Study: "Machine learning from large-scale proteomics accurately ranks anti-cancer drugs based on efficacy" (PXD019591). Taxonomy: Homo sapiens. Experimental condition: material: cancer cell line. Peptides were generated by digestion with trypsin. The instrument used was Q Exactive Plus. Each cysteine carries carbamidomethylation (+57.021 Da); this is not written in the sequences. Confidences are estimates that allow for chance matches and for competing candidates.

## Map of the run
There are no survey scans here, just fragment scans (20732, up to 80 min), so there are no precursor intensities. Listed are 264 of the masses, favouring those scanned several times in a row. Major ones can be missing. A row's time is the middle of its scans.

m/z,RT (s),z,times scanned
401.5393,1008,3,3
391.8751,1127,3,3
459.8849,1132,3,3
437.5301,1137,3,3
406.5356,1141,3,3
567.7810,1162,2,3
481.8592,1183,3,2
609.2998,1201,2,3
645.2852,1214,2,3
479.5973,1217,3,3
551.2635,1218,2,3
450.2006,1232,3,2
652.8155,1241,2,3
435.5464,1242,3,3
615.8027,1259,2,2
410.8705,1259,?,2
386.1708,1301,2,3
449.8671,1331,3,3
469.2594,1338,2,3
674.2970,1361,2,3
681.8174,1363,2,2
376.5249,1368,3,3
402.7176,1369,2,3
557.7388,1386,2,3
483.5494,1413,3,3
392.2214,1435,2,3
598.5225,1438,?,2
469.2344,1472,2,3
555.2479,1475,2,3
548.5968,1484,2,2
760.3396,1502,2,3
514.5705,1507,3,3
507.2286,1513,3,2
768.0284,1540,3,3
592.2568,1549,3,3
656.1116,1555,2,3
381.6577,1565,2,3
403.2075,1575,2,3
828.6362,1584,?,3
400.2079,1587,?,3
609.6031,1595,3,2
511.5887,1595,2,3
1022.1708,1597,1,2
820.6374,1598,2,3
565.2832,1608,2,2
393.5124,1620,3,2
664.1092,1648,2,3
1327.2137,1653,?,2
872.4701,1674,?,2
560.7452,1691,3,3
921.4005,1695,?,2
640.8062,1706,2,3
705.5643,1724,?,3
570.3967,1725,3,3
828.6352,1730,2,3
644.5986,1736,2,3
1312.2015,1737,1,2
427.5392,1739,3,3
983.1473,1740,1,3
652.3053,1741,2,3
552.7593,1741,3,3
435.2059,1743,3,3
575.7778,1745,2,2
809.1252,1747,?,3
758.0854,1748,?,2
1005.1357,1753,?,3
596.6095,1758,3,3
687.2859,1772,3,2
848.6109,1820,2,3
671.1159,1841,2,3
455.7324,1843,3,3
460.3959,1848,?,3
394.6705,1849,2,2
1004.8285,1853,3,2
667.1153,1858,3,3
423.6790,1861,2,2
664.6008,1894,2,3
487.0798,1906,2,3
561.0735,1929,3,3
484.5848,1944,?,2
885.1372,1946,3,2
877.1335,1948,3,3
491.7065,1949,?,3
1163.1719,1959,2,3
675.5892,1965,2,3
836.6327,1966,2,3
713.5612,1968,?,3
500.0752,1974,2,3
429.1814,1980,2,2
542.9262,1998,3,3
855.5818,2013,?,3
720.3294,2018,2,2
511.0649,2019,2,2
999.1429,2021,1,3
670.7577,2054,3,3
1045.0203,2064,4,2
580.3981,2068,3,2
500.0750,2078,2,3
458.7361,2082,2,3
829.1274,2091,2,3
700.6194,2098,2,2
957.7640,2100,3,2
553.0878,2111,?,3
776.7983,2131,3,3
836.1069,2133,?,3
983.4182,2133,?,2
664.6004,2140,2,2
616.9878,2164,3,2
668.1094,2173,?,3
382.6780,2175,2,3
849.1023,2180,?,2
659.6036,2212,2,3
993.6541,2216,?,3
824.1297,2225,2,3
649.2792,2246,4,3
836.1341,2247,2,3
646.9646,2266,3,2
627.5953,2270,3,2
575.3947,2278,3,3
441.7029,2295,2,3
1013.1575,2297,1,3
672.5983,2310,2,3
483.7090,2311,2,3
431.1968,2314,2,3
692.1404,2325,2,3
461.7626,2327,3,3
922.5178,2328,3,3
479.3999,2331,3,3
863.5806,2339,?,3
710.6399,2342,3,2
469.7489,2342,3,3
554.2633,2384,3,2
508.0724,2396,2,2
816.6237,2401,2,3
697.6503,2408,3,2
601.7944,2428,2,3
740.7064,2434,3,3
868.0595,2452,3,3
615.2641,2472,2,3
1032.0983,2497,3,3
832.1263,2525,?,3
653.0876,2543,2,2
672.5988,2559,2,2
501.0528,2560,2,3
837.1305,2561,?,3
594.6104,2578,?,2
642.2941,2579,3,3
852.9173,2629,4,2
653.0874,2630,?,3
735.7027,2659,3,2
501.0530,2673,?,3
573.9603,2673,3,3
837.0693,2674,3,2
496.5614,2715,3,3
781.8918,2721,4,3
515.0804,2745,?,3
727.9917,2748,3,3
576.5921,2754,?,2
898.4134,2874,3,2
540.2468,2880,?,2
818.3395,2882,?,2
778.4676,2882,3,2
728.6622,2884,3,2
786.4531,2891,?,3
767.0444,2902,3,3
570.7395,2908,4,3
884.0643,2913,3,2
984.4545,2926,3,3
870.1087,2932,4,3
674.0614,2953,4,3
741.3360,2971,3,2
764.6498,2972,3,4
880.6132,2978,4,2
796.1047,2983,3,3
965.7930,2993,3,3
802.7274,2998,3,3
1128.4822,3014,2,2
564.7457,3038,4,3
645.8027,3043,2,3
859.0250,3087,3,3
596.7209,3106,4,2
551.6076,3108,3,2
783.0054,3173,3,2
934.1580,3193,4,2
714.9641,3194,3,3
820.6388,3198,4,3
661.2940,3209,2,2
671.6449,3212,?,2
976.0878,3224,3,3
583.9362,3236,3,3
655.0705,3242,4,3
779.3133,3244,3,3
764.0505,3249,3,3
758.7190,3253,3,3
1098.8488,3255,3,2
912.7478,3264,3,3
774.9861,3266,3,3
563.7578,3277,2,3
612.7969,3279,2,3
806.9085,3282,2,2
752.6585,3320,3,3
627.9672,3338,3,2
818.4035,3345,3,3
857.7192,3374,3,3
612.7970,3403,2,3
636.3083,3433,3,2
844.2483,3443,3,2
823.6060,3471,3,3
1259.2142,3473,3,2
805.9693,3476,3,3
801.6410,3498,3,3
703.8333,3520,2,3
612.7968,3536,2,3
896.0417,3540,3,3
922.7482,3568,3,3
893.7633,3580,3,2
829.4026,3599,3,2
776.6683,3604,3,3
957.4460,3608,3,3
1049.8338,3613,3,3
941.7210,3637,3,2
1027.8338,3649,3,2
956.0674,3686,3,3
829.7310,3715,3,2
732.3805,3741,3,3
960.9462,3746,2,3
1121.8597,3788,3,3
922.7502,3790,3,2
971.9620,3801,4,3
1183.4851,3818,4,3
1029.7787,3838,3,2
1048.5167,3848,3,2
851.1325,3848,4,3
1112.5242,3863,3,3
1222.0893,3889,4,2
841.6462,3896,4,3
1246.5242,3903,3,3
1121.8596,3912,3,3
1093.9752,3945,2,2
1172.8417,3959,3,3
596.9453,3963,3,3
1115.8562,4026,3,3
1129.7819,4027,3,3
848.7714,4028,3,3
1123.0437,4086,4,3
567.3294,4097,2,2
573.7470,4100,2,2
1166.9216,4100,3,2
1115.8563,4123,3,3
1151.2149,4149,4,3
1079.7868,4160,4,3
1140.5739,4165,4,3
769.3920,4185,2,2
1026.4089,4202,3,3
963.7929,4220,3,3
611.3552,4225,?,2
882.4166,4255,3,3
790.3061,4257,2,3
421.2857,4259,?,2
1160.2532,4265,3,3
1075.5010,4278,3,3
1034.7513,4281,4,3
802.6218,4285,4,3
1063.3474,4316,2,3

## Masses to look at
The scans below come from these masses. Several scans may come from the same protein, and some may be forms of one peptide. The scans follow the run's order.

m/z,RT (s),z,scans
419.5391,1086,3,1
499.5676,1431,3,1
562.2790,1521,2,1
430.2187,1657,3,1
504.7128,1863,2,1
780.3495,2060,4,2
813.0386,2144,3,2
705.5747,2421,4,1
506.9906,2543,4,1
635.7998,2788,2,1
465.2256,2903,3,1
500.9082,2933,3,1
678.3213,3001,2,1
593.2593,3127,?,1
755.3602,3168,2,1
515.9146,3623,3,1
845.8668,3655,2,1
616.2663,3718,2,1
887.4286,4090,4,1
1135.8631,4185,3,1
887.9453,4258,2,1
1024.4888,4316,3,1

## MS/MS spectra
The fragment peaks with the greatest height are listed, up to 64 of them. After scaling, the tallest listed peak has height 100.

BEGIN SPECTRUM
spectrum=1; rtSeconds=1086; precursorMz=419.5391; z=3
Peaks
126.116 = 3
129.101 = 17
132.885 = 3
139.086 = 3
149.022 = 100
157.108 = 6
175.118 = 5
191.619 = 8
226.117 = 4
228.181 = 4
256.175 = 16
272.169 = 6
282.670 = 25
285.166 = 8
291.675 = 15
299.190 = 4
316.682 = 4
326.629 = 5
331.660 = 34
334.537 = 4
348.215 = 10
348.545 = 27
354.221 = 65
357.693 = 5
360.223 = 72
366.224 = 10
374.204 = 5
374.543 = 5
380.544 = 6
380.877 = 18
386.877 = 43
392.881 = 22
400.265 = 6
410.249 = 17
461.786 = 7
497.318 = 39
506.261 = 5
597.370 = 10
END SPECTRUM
Peak identities:
175.118  y1 +R
272.169  y2 +P
400.265  y3 +K
497.318  y4 +P
157.108  b2^2 +RR
191.619  b3-H3PO4^2
331.660  b5-H3PO4^2
386.877  prec-H3PO4^3
Best hit: RRS[Phospho]LS[Phospho]PKPR (99%)
Protein: Serine/threonine-protein kinase PRP4 homolog (PRP4K, Q13523)

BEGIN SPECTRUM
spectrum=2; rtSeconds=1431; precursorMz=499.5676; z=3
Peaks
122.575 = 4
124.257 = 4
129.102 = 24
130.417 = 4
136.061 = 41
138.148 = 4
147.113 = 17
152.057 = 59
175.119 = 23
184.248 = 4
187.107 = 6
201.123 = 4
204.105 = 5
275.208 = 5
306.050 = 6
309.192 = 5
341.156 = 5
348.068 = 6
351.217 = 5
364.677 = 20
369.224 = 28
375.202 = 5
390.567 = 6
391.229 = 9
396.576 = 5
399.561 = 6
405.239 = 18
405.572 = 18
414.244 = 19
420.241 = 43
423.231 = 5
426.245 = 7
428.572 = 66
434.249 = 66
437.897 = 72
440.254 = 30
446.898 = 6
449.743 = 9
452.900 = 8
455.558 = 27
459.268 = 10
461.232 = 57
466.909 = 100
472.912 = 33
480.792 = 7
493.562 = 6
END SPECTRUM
Peak identities: nothing assigned
Best hit: no reliable match

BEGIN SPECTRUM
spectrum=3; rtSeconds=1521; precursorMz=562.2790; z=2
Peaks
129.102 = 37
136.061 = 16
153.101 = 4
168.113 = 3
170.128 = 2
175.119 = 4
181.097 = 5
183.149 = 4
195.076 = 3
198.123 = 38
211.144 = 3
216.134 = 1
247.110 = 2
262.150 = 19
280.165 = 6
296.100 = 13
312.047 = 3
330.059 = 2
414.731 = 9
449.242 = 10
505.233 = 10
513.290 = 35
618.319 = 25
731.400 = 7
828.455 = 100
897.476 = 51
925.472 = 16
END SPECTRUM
Peak identities:
175.119  y1 +R
262.150  y2 +S
505.233  y4 +NE
618.319  y5 +I
731.400  y6 +I
828.455  y7 +P
414.731  y7^2
296.100  b2 +KS[Phospho]
897.476  y8-H3PO4
449.242  y8-H3PO4^2
198.123  b2-H3PO4
513.290  prec-H3PO4^2
183.149  int(PI-CO)
211.144  int(PI)
Best hit: KS[Phospho]PIINESR (99%)
Protein: Serine/threonine-protein kinase PRP4 homolog (PRP4K, Q13523)

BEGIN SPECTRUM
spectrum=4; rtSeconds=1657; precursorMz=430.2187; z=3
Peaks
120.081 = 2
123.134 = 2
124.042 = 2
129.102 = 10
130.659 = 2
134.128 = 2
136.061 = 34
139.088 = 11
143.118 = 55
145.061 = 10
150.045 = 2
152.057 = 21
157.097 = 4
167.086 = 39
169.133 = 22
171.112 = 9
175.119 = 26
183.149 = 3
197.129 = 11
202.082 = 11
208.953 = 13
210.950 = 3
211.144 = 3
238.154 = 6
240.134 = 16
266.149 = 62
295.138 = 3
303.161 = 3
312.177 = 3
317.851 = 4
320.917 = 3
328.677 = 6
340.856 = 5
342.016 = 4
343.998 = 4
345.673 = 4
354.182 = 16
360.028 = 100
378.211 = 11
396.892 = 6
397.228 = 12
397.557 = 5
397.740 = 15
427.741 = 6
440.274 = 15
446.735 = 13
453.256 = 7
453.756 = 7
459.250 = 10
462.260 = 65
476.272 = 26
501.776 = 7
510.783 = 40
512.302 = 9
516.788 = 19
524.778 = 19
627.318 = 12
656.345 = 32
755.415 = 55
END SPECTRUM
Peak identities:
440.274  y3 +HRK
656.345  y5 +SE
328.677  y5^2
755.415  y6 +V
378.211  y6^2
427.741  y7^2 +V
476.272  y8^2 +P
317.851  y8^3
171.112  b2 +GI
129.102  y1-H2O
510.783  y9-H3PO4^2
240.134  b3-H3PO4
143.118  a2
397.557  prec-H3PO4^3
Best hit: GIS[Phospho]PVVSEHRK (99%)
Protein: Ataxin-2 (ATXN2, Q99700)

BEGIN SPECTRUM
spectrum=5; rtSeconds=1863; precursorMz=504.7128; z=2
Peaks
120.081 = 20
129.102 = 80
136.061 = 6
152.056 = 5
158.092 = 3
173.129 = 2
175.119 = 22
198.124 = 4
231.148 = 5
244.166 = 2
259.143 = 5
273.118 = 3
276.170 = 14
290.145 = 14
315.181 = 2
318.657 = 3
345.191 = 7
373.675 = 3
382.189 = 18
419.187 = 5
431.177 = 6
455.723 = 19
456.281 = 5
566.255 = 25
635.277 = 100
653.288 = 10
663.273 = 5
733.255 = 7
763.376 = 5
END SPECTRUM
Peak identities:
175.119  y1 +R
290.145  y2 +D
419.187  y3 +E
566.255  y4 +F
733.255  y5 +S[Phospho]
431.177  y6^2 +K
276.170  b2 +FK
158.092  y1-NH3
273.118  y2-NH3
635.277  y5-H3PO4
763.376  y6-H3PO4
382.189  y6-H3PO4^2
259.143  b2-NH3
345.191  b3-H3PO4
455.723  prec-H3PO4^2
120.081  immonium F
Best hit: FKS[Phospho]FEDR (99%)
Protein: Tumor protein D54 (TPD52L2, O43399)

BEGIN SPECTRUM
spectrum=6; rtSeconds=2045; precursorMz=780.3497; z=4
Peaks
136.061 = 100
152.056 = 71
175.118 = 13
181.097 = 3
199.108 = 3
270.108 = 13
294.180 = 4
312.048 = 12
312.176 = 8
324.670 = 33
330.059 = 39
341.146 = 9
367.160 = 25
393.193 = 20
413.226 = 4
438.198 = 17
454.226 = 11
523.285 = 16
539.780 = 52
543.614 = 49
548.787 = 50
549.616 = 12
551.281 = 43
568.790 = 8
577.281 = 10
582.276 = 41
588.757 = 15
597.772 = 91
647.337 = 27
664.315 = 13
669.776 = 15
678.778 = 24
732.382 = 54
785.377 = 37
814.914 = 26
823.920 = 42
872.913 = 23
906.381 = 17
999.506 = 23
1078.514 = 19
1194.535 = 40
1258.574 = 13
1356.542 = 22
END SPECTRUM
Peak identities:
175.118  y1 +R
312.176  y2 +H
413.226  y3 +T
647.337  y5 +PH
1194.535  y10
597.772  y10^2
872.913  y16^2
582.276  y16^3
906.381  b17^2
999.506  y9-H3PO4
548.787  y10-H3PO4^2
823.920  y16-H3PO4^2
577.281  b5-H2O
664.315  b6-H3PO4
1356.542  b12-H2O
678.778  b12-H2O^2
270.108  int(PGD)
294.180  int(PPV)
341.146  int(PGDA)
367.160  int(PPGD)
438.198  int(PPGDA)
454.226  int(PGDAL)
551.281  int(PPGDAL)
Best hit: NSQKHS[Phospho]PTSEPTPPGDALPPVSS[Phospho]PHTHR (40%); or NS[Phospho]QKHSPTSEPTPPGDALPPVSS[Phospho]PHTHR (10%); or NSQKHS[Phospho]PTSEPTPPGDALPPVS[Phospho]SPHTHR (10%); or NSQKHSPTS[Phospho]EPTPPGDALPPVSS[Phospho]PHTHR (10%); or another sequence or form (30%)
Positional isomers that this scan does not fully resolve.
Protein: Epidermal growth factor receptor kinase substrate 8-like protein 2 (EPS8L2, Q9H6S3), if the peptide is right

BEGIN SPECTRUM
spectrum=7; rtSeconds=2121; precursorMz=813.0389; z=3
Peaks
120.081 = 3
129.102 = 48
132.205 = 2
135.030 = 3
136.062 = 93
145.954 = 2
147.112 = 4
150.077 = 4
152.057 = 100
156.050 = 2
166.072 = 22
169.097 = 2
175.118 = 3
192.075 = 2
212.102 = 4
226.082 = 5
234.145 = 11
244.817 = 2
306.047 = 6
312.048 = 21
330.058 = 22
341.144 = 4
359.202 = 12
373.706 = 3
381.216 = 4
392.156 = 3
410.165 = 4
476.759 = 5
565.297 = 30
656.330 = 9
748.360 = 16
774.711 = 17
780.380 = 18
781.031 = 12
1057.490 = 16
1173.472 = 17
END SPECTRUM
Peak identities:
147.112  y1 +K
234.145  y2 +S
381.216  y3 +F
565.297  y5 +PS
1173.472  y10
226.082  b2 +[Gln->pyro-Glu]-QN
410.165  b4 +SP
129.102  y1-H2O
392.156  b4-H2O
780.380  prec-H3PO4^3
120.081  immonium F
Best hit: [Gln->pyro-Glu]-QNSPAGNKENIKPNETS[Phospho]PSFSK (75%); or [Gln->pyro-Glu]-QNSPAGNKENIKPNET[Phospho]SPSFSK (10%)
Positional isomers that this scan does not fully resolve.
Protein: Ataxin-2 (ATXN2, Q99700)

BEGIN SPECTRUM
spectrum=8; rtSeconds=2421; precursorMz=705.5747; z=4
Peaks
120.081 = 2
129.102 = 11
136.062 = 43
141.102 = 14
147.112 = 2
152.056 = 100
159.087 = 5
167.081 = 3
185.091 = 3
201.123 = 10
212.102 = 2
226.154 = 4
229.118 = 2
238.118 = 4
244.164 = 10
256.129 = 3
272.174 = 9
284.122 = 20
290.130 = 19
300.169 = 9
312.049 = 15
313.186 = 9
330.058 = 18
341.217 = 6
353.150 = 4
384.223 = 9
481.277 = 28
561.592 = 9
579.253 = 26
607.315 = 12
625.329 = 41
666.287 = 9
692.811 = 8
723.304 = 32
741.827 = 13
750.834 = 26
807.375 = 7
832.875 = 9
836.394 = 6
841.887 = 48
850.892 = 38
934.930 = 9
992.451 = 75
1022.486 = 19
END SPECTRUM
Peak identities:
147.112  y1 +K
244.164  y2 +P
579.253  y5 +PAS[Phospho]
290.130  y5^2
666.287  y6 +S
723.304  y7 +G
836.394  y8 +L
300.169  b2 +LW
750.834  b13^2
807.375  b14^2 +L
850.892  b15^2 +S
934.930  b17^2 +PA
992.451  b18^2 +D
129.102  y1-H2O
226.154  y2-H2O
313.186  y3-H3PO4
384.223  y4-H3PO4
481.277  y5-H3PO4
625.329  y7-H3PO4
353.150  y7-H2O^2
741.827  b13-H2O^2
841.887  b15-H2O^2
272.174  a2
167.081  int(SP-H2O)
185.091  int(SP)
201.123  int(SL)
229.118  int(DL)
238.118  int(SPA-H2O)
256.129  int(SPA)
284.122  int(PAD)
Best hit: LWQGHHATESEHSLSPADLGSPAS[Phospho]PK (99%)
Protein: NGFI-A-binding protein 1 (NAB1, Q13506)

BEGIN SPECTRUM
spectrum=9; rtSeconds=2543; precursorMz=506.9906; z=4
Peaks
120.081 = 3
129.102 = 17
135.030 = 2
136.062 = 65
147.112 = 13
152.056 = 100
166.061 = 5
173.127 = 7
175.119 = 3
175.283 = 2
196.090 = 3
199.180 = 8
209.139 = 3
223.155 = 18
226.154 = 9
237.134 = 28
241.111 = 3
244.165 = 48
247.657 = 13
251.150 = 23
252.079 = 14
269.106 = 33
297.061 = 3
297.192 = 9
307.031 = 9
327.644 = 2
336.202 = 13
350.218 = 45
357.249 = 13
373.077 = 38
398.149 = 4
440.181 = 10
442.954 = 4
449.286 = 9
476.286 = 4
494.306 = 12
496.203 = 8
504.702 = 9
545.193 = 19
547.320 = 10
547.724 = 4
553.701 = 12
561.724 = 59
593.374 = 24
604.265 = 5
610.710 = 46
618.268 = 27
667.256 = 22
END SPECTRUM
Peak identities:
147.112  y1 +K
244.165  y2 +P
357.249  y3 +I
494.306  y4 +H
247.657  y4^2
593.374  y5 +V
297.192  y5^2
269.106  b2 +MH
398.149  b3 +E
610.710  b9^2
667.256  b10^2 +L
129.102  y1-H2O
226.154  y2-H2O
440.181  b7-H3PO4^2
504.702  b8-H3PO4^2
561.724  b9-H3PO4^2
618.268  b10-H3PO4^2
241.111  a2
209.139  int(VH-CO)
223.155  int(HI-CO)
237.134  int(VH)
251.150  int(HI)
336.202  int(VVH)
350.218  int(VHI)
449.286  int(LVVH)
120.081  immonium F
Best hit: MHEFHS[Phospho]QENLVVHIPK (99%)
Protein: StAR-related lipid transfer protein 13 (STARD13, Q9Y3M8)

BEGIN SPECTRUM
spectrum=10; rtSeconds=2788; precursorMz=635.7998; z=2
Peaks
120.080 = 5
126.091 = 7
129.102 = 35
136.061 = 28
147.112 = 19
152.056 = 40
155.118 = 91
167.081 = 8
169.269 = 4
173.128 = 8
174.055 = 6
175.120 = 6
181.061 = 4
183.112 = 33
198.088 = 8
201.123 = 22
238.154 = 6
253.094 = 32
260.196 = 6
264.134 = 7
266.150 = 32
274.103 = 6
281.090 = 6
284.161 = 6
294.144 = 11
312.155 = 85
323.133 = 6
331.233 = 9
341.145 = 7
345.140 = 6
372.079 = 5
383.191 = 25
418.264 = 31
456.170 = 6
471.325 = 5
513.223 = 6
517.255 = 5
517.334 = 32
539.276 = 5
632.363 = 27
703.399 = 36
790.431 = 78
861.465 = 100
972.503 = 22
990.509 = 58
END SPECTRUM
Peak identities:
147.112  y1 +K
260.196  y2 +L
331.233  y3 +A
418.264  y4 +S
517.334  y5 +V
632.363  y6 +D
703.399  y7 +A
790.431  y8 +S
861.465  y9 +A
990.509  y10 +E
281.090  b2 +S[Phospho]I
129.102  y1-H2O
972.503  y10-H2O
183.112  b2-H3PO4
312.155  b3-H3PO4
383.191  b4-H3PO4
253.094  a2
274.103  int(SAD)
345.140  int(ASAD)
Best hit: S[Phospho]IEASADVSALK (99%)
Protein: Protein AHNAK2 (AHNAK2, Q8IVF2)

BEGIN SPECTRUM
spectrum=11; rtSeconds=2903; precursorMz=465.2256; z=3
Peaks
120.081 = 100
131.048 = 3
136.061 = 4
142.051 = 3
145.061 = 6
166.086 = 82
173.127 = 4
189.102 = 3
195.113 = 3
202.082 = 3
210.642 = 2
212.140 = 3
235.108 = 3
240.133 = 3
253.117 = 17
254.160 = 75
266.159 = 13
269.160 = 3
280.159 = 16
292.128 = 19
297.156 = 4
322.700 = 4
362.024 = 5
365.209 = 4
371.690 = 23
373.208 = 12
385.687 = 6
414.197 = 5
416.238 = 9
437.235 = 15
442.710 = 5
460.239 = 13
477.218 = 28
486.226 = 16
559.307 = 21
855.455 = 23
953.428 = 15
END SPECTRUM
Peak identities:
166.086  y1 +F
253.117  y2 +S
254.160  b2 +RP
385.687  b6^2
414.197  b7^2 +G
442.710  b8^2 +G
486.226  b9^2 +S
235.108  y2-H2O
292.128  y3-H2O
373.208  b3-H2O
460.239  b4-H3PO4
559.307  b5-H3PO4
280.159  b5-H3PO4^2
365.209  b7-H3PO4^2
953.428  b9-H2O
437.235  b9-H3PO4^2
477.218  b9-H2O^2
145.061  int(GS)
202.082  int(GGS)
120.081  immonium F
Best hit: RPHS[Phospho]VIGGSLGSF (99%)
Protein: Cyclin-dependent kinase 17 (CDK17, Q00537)

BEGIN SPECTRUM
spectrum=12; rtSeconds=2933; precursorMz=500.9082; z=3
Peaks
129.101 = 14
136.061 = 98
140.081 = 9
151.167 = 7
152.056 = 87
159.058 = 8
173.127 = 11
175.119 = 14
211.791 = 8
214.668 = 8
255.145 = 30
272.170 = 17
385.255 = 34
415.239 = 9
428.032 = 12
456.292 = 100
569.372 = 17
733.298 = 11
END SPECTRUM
Peak identities:
175.119  y1 +R
272.170  y2 +P
385.255  y3 +L
456.292  y4 +A
569.372  y5 +L
255.145  y2-NH3
Best hit: KSFDAS[Phospho]DTLALPR (45%); or KS[Phospho]FDASDTLALPR (35%); or KSFDASDT[Phospho]LALPR (10%)
Positional isomers that this scan does not fully resolve.
Protein: Migration and invasion-inhibitory protein (MIIP, Q5JXC2)

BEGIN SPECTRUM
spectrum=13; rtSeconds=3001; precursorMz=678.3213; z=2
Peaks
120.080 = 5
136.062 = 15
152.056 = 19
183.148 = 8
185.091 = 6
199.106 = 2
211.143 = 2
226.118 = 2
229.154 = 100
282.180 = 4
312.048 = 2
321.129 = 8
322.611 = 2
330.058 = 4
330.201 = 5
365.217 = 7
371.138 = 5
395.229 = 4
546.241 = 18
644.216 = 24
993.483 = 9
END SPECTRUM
Peak identities: nothing assigned
Best hit: no confident match

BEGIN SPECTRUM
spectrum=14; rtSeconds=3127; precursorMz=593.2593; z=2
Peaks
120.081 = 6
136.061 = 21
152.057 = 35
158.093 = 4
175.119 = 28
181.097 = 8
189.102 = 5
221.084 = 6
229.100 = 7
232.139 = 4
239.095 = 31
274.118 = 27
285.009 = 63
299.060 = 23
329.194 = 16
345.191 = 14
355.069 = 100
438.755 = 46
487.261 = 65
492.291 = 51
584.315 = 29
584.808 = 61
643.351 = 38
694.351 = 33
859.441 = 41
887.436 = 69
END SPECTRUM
Peak identities:
175.119  y1 +R
232.139  y2 +G
329.194  y3 +P
487.261  y5 +SA
643.351  y7 +GV
229.100  b2 +MP
158.093  y1-NH3
859.441  y9-H3PO4
120.081  immonium F
Best hit: MPS[Phospho]FGVSAPGR (99%)
Protein: Protein AHNAK2 (AHNAK2, Q8IVF2)

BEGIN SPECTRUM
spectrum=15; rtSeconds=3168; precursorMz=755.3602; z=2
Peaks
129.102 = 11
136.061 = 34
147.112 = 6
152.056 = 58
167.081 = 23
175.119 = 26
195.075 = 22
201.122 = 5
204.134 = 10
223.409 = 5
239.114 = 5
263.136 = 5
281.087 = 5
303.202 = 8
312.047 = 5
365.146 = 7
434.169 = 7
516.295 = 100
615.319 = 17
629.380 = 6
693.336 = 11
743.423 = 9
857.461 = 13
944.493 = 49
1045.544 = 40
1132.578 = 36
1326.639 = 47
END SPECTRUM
Peak identities:
175.119  y1 +R
516.295  y4 +PLM
629.380  y5 +I
743.423  y6 +N
857.461  y7 +N
944.493  y8 +S
1045.544  y9 +T
1132.578  y10 +S
615.319  y11^2 +P
281.087  b2 +IS[Phospho]
Best hit: IS[Phospho]PSTSNNIPLMR (99%)
Protein: Serine/threonine-protein kinase D1 (PRKD1, Q15139) (or a close relative)

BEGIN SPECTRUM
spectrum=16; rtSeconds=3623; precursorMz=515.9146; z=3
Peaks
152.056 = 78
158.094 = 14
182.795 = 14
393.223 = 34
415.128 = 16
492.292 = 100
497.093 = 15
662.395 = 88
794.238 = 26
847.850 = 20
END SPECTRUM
Peak identities:
393.223  y3 +AFR
492.292  y4 +V
662.395  y6 +GI
158.094  y1-NH3
Best hit: ASDTS[Phospho]LTQGIVAFR (20%); or ASDTSLT[Phospho]QGIVAFR (15%); or AS[Phospho]DTSLTQGIVAFR (15%); or ASDT[Phospho]SLTQGIVAFR (10%); or another sequence or form (40%)
Positional isomers that this scan does not fully resolve.
Protein: Serine/threonine-protein kinase SIK2 (SIK2, Q9H0K1), if the peptide is right

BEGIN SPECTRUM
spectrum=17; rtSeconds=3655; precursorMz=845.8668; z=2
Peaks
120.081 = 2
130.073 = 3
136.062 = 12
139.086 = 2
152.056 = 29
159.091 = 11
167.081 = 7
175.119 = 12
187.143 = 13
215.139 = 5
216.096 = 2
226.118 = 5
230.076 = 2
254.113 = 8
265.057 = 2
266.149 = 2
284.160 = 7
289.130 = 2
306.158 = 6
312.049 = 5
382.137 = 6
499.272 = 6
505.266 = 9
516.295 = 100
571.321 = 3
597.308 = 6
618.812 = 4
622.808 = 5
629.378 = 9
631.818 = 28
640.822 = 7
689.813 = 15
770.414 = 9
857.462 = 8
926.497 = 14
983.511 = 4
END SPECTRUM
Compared with scan 15, this peptide measures about 181.01 Da heavier. Shared peaks include that scan's y1, y4, y5 and y7.
Peak identities:
175.119  y1 +R
306.158  y2 +M
516.295  y4 +PL
629.378  y5 +I
857.462  y7 +NN
215.139  b2 +TI
382.137  b3 +S[Phospho]
289.130  y2-NH3
499.272  y4-NH3
689.813  y12-H3PO4^2
284.160  b3-H3PO4
187.143  a2
265.057  int(S[Phospho]P)
Best hit: TIS[Phospho]PSTS[Phospho]NNIPLMR (80%); or TIS[Phospho]PS[Phospho]TSNNIPLMR (10%); or TIS[Phospho]PST[Phospho]SNNIPLMR (10%)
Positional isomers that this scan does not fully resolve.
Protein: Serine/threonine-protein kinase D1 (PRKD1, Q15139) (or a close relative)

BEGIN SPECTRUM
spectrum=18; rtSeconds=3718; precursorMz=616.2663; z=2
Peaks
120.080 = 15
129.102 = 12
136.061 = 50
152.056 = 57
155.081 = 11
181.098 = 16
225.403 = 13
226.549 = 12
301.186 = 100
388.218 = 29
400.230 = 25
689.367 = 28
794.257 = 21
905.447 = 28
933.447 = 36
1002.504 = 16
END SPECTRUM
Peak identities:
301.186  y3 +PGK
388.218  y4 +S
689.367  y7 +GML
129.102  y1-H2O
905.447  y9-H3PO4
1002.504  y10-H3PO4
155.081  int(PG)
120.080  immonium F
Best hit: MPS[Phospho]FGMLSPGK (99%)
Protein: Protein AHNAK2 (AHNAK2, Q8IVF2)

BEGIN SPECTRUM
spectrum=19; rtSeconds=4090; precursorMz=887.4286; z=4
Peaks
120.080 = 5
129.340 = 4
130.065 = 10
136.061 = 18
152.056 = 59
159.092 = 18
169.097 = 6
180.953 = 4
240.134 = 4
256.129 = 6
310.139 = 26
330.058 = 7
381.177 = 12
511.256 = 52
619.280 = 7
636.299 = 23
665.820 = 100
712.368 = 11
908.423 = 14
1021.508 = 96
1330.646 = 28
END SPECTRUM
Peak identities:
712.368  y8
1330.646  y14
665.820  y14^2
908.423  b8
1021.508  b9 +L
511.256  b9^2
169.097  int(PA)
256.129  int(PAS)
310.139  int(PDP)
381.177  int(PAPD)
159.092  immonium W
Best hit: RSS[Phospho]VDLGLLSSWSLPASPAPDPPDPPDSAGPGPAR (30%); or RS[Phospho]SVDLGLLSSWSLPASPAPDPPDPPDSAGPGPAR (25%); or another sequence or form (45%)
Positional isomers that this scan does not fully resolve.
Protein: Serine/threonine-protein kinase WNK4 (WNK4, Q96J92), if the peptide is right

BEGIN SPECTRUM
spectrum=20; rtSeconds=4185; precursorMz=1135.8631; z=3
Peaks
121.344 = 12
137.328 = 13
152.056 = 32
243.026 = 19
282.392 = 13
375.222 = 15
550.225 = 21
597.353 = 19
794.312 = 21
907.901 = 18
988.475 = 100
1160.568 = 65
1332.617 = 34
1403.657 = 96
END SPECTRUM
Peak identities:
550.225  y4
988.475  y8
1160.568  y10 +AT
1332.617  y12 +GD
1403.657  y13 +A
375.222  b7^2
Best hit: LTPRPSPS[Phospho]PMIESTPMSIAGDATPLLDEMDR (20%); or LTPRPS[Phospho]PSPMIESTPMSIAGDATPLLDEMDR (15%); or LTPRPSPSPMIEST[Phospho]PMSIAGDATPLLDEMDR (10%); or LT[Phospho]PRPSPSPMIESTPMSIAGDATPLLDEMDR (10%); or another sequence or form (45%)
Positional isomers that this scan does not fully resolve.
Protein: Transcription elongation factor SPT6 (SUPT6H, Q7KZ85), if the peptide is right

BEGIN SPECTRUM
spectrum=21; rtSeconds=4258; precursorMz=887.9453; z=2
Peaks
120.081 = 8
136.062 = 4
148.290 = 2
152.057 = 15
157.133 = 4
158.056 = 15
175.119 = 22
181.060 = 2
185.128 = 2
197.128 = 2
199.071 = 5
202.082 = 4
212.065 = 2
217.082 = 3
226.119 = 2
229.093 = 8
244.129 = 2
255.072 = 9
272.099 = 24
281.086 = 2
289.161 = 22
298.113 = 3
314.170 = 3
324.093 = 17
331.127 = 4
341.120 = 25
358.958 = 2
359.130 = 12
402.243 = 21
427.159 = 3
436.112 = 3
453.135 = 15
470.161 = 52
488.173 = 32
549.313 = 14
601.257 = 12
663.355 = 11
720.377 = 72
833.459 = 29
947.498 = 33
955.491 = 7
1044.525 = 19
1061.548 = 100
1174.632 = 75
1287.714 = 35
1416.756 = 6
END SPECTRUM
Peak identities: nothing assigned
Best hit: unidentified

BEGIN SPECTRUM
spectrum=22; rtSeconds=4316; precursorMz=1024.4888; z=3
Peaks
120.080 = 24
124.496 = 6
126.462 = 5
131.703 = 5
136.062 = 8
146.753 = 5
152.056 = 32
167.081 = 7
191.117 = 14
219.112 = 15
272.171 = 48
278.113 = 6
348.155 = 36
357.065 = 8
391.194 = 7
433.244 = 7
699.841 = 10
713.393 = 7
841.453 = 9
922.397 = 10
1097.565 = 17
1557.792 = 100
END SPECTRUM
Peak identities:
272.171  y2 +PR
219.112  b2 +FA
348.155  b3 +E
1557.792  b13
713.393  y7-H3PO4
841.453  y8-H3PO4
922.397  y8-NH3
191.117  a2
120.080  immonium F
Best hit: FAELPEFRPEEVLPS[Phospho]PTLQSLATS[Phospho]PR (50%); or FAELPEFRPEEVLPSPT[Phospho]LQSLATS[Phospho]PR (5%); or another sequence or form (45%)
Positional isomers that this scan does not fully resolve.
Protein: Protein capicua homolog (CIC, Q96RK0), if the peptide is right

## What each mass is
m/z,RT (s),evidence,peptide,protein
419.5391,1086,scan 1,RRS[Phospho]LS[Phospho]PKPR,PRP4K
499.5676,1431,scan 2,no label,-
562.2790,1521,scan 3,KS[Phospho]PIINESR,PRP4K
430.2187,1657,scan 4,GIS[Phospho]PVVSEHRK,ATXN2
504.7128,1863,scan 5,FKS[Phospho]FEDR,TPD52L2
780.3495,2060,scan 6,NSQKHS[Phospho]PTSEPTPPGDALPPVSS[Phospho]PHTHR (only a guess),"EPS8L2, if the peptide is right"
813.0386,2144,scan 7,[Gln->pyro-Glu]-QNSPAGNKENIKPNETS[Phospho]PSFSK (site uncertain),ATXN2
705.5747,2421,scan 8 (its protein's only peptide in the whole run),LWQGHHATESEHSLSPADLGSPAS[Phospho]PK,NAB1 (rests on one peptide)
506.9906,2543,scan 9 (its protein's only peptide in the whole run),MHEFHS[Phospho]QENLVVHIPK,STARD13 (rests on one peptide)
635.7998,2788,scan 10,S[Phospho]IEASADVSALK,AHNAK2
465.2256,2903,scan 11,RPHS[Phospho]VIGGSLGSF,CDK17
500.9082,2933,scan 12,KSFDAS[Phospho]DTLALPR (site uncertain),MIIP
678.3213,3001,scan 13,no label,-
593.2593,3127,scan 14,MPS[Phospho]FGVSAPGR,AHNAK2
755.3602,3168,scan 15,IS[Phospho]PSTSNNIPLMR,PRKD1 (or a close relative)
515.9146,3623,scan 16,ASDTS[Phospho]LTQGIVAFR (only a guess),"SIK2, if the peptide is right"
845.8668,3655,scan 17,TIS[Phospho]PSTS[Phospho]NNIPLMR (site uncertain),PRKD1 (or a close relative)
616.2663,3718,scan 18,MPS[Phospho]FGMLSPGK,AHNAK2
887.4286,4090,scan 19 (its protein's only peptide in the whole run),RSS[Phospho]VDLGLLSSWSLPASPAPDPPDPPDSAGPGPAR (only a guess),"WNK4, if the peptide is right (rests on one peptide)"
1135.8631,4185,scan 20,LTPRPSPS[Phospho]PMIESTPMSIAGDATPLLDEMDR (only a guess),"SUPT6H, if the peptide is right"
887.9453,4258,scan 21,no label,-
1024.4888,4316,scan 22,FAELPEFRPEEVLPS[Phospho]PTLQSLATS[Phospho]PR (only a guess),"CIC, if the peptide is right"

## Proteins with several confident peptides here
- Scans 1 and 3: 2 peptides of Serine/threonine-protein kinase PRP4 homolog (PRP4K, Q13523). These scans cover residues 276-284 and 352-360 of its 1007 residues.
- Scans 4 and 7: 2 peptides of Ataxin-2 (ATXN2, Q99700). These scans cover residues 756-777 and 782-792 of its 1313 residues.
- Scans 10, 14 and 18: 3 peptides of Protein AHNAK2 (AHNAK2, Q8IVF2). These scans cover residues 1995-2005, 2336-2347 and 4470-4480 of its 5795 residues.
- Scans 15 and 17: 2 peptides of Serine/threonine-protein kinase D1 (PRKD1, Q15139). These scans cover residues 395-408 of its 912 residues. Each could also come from a close relative.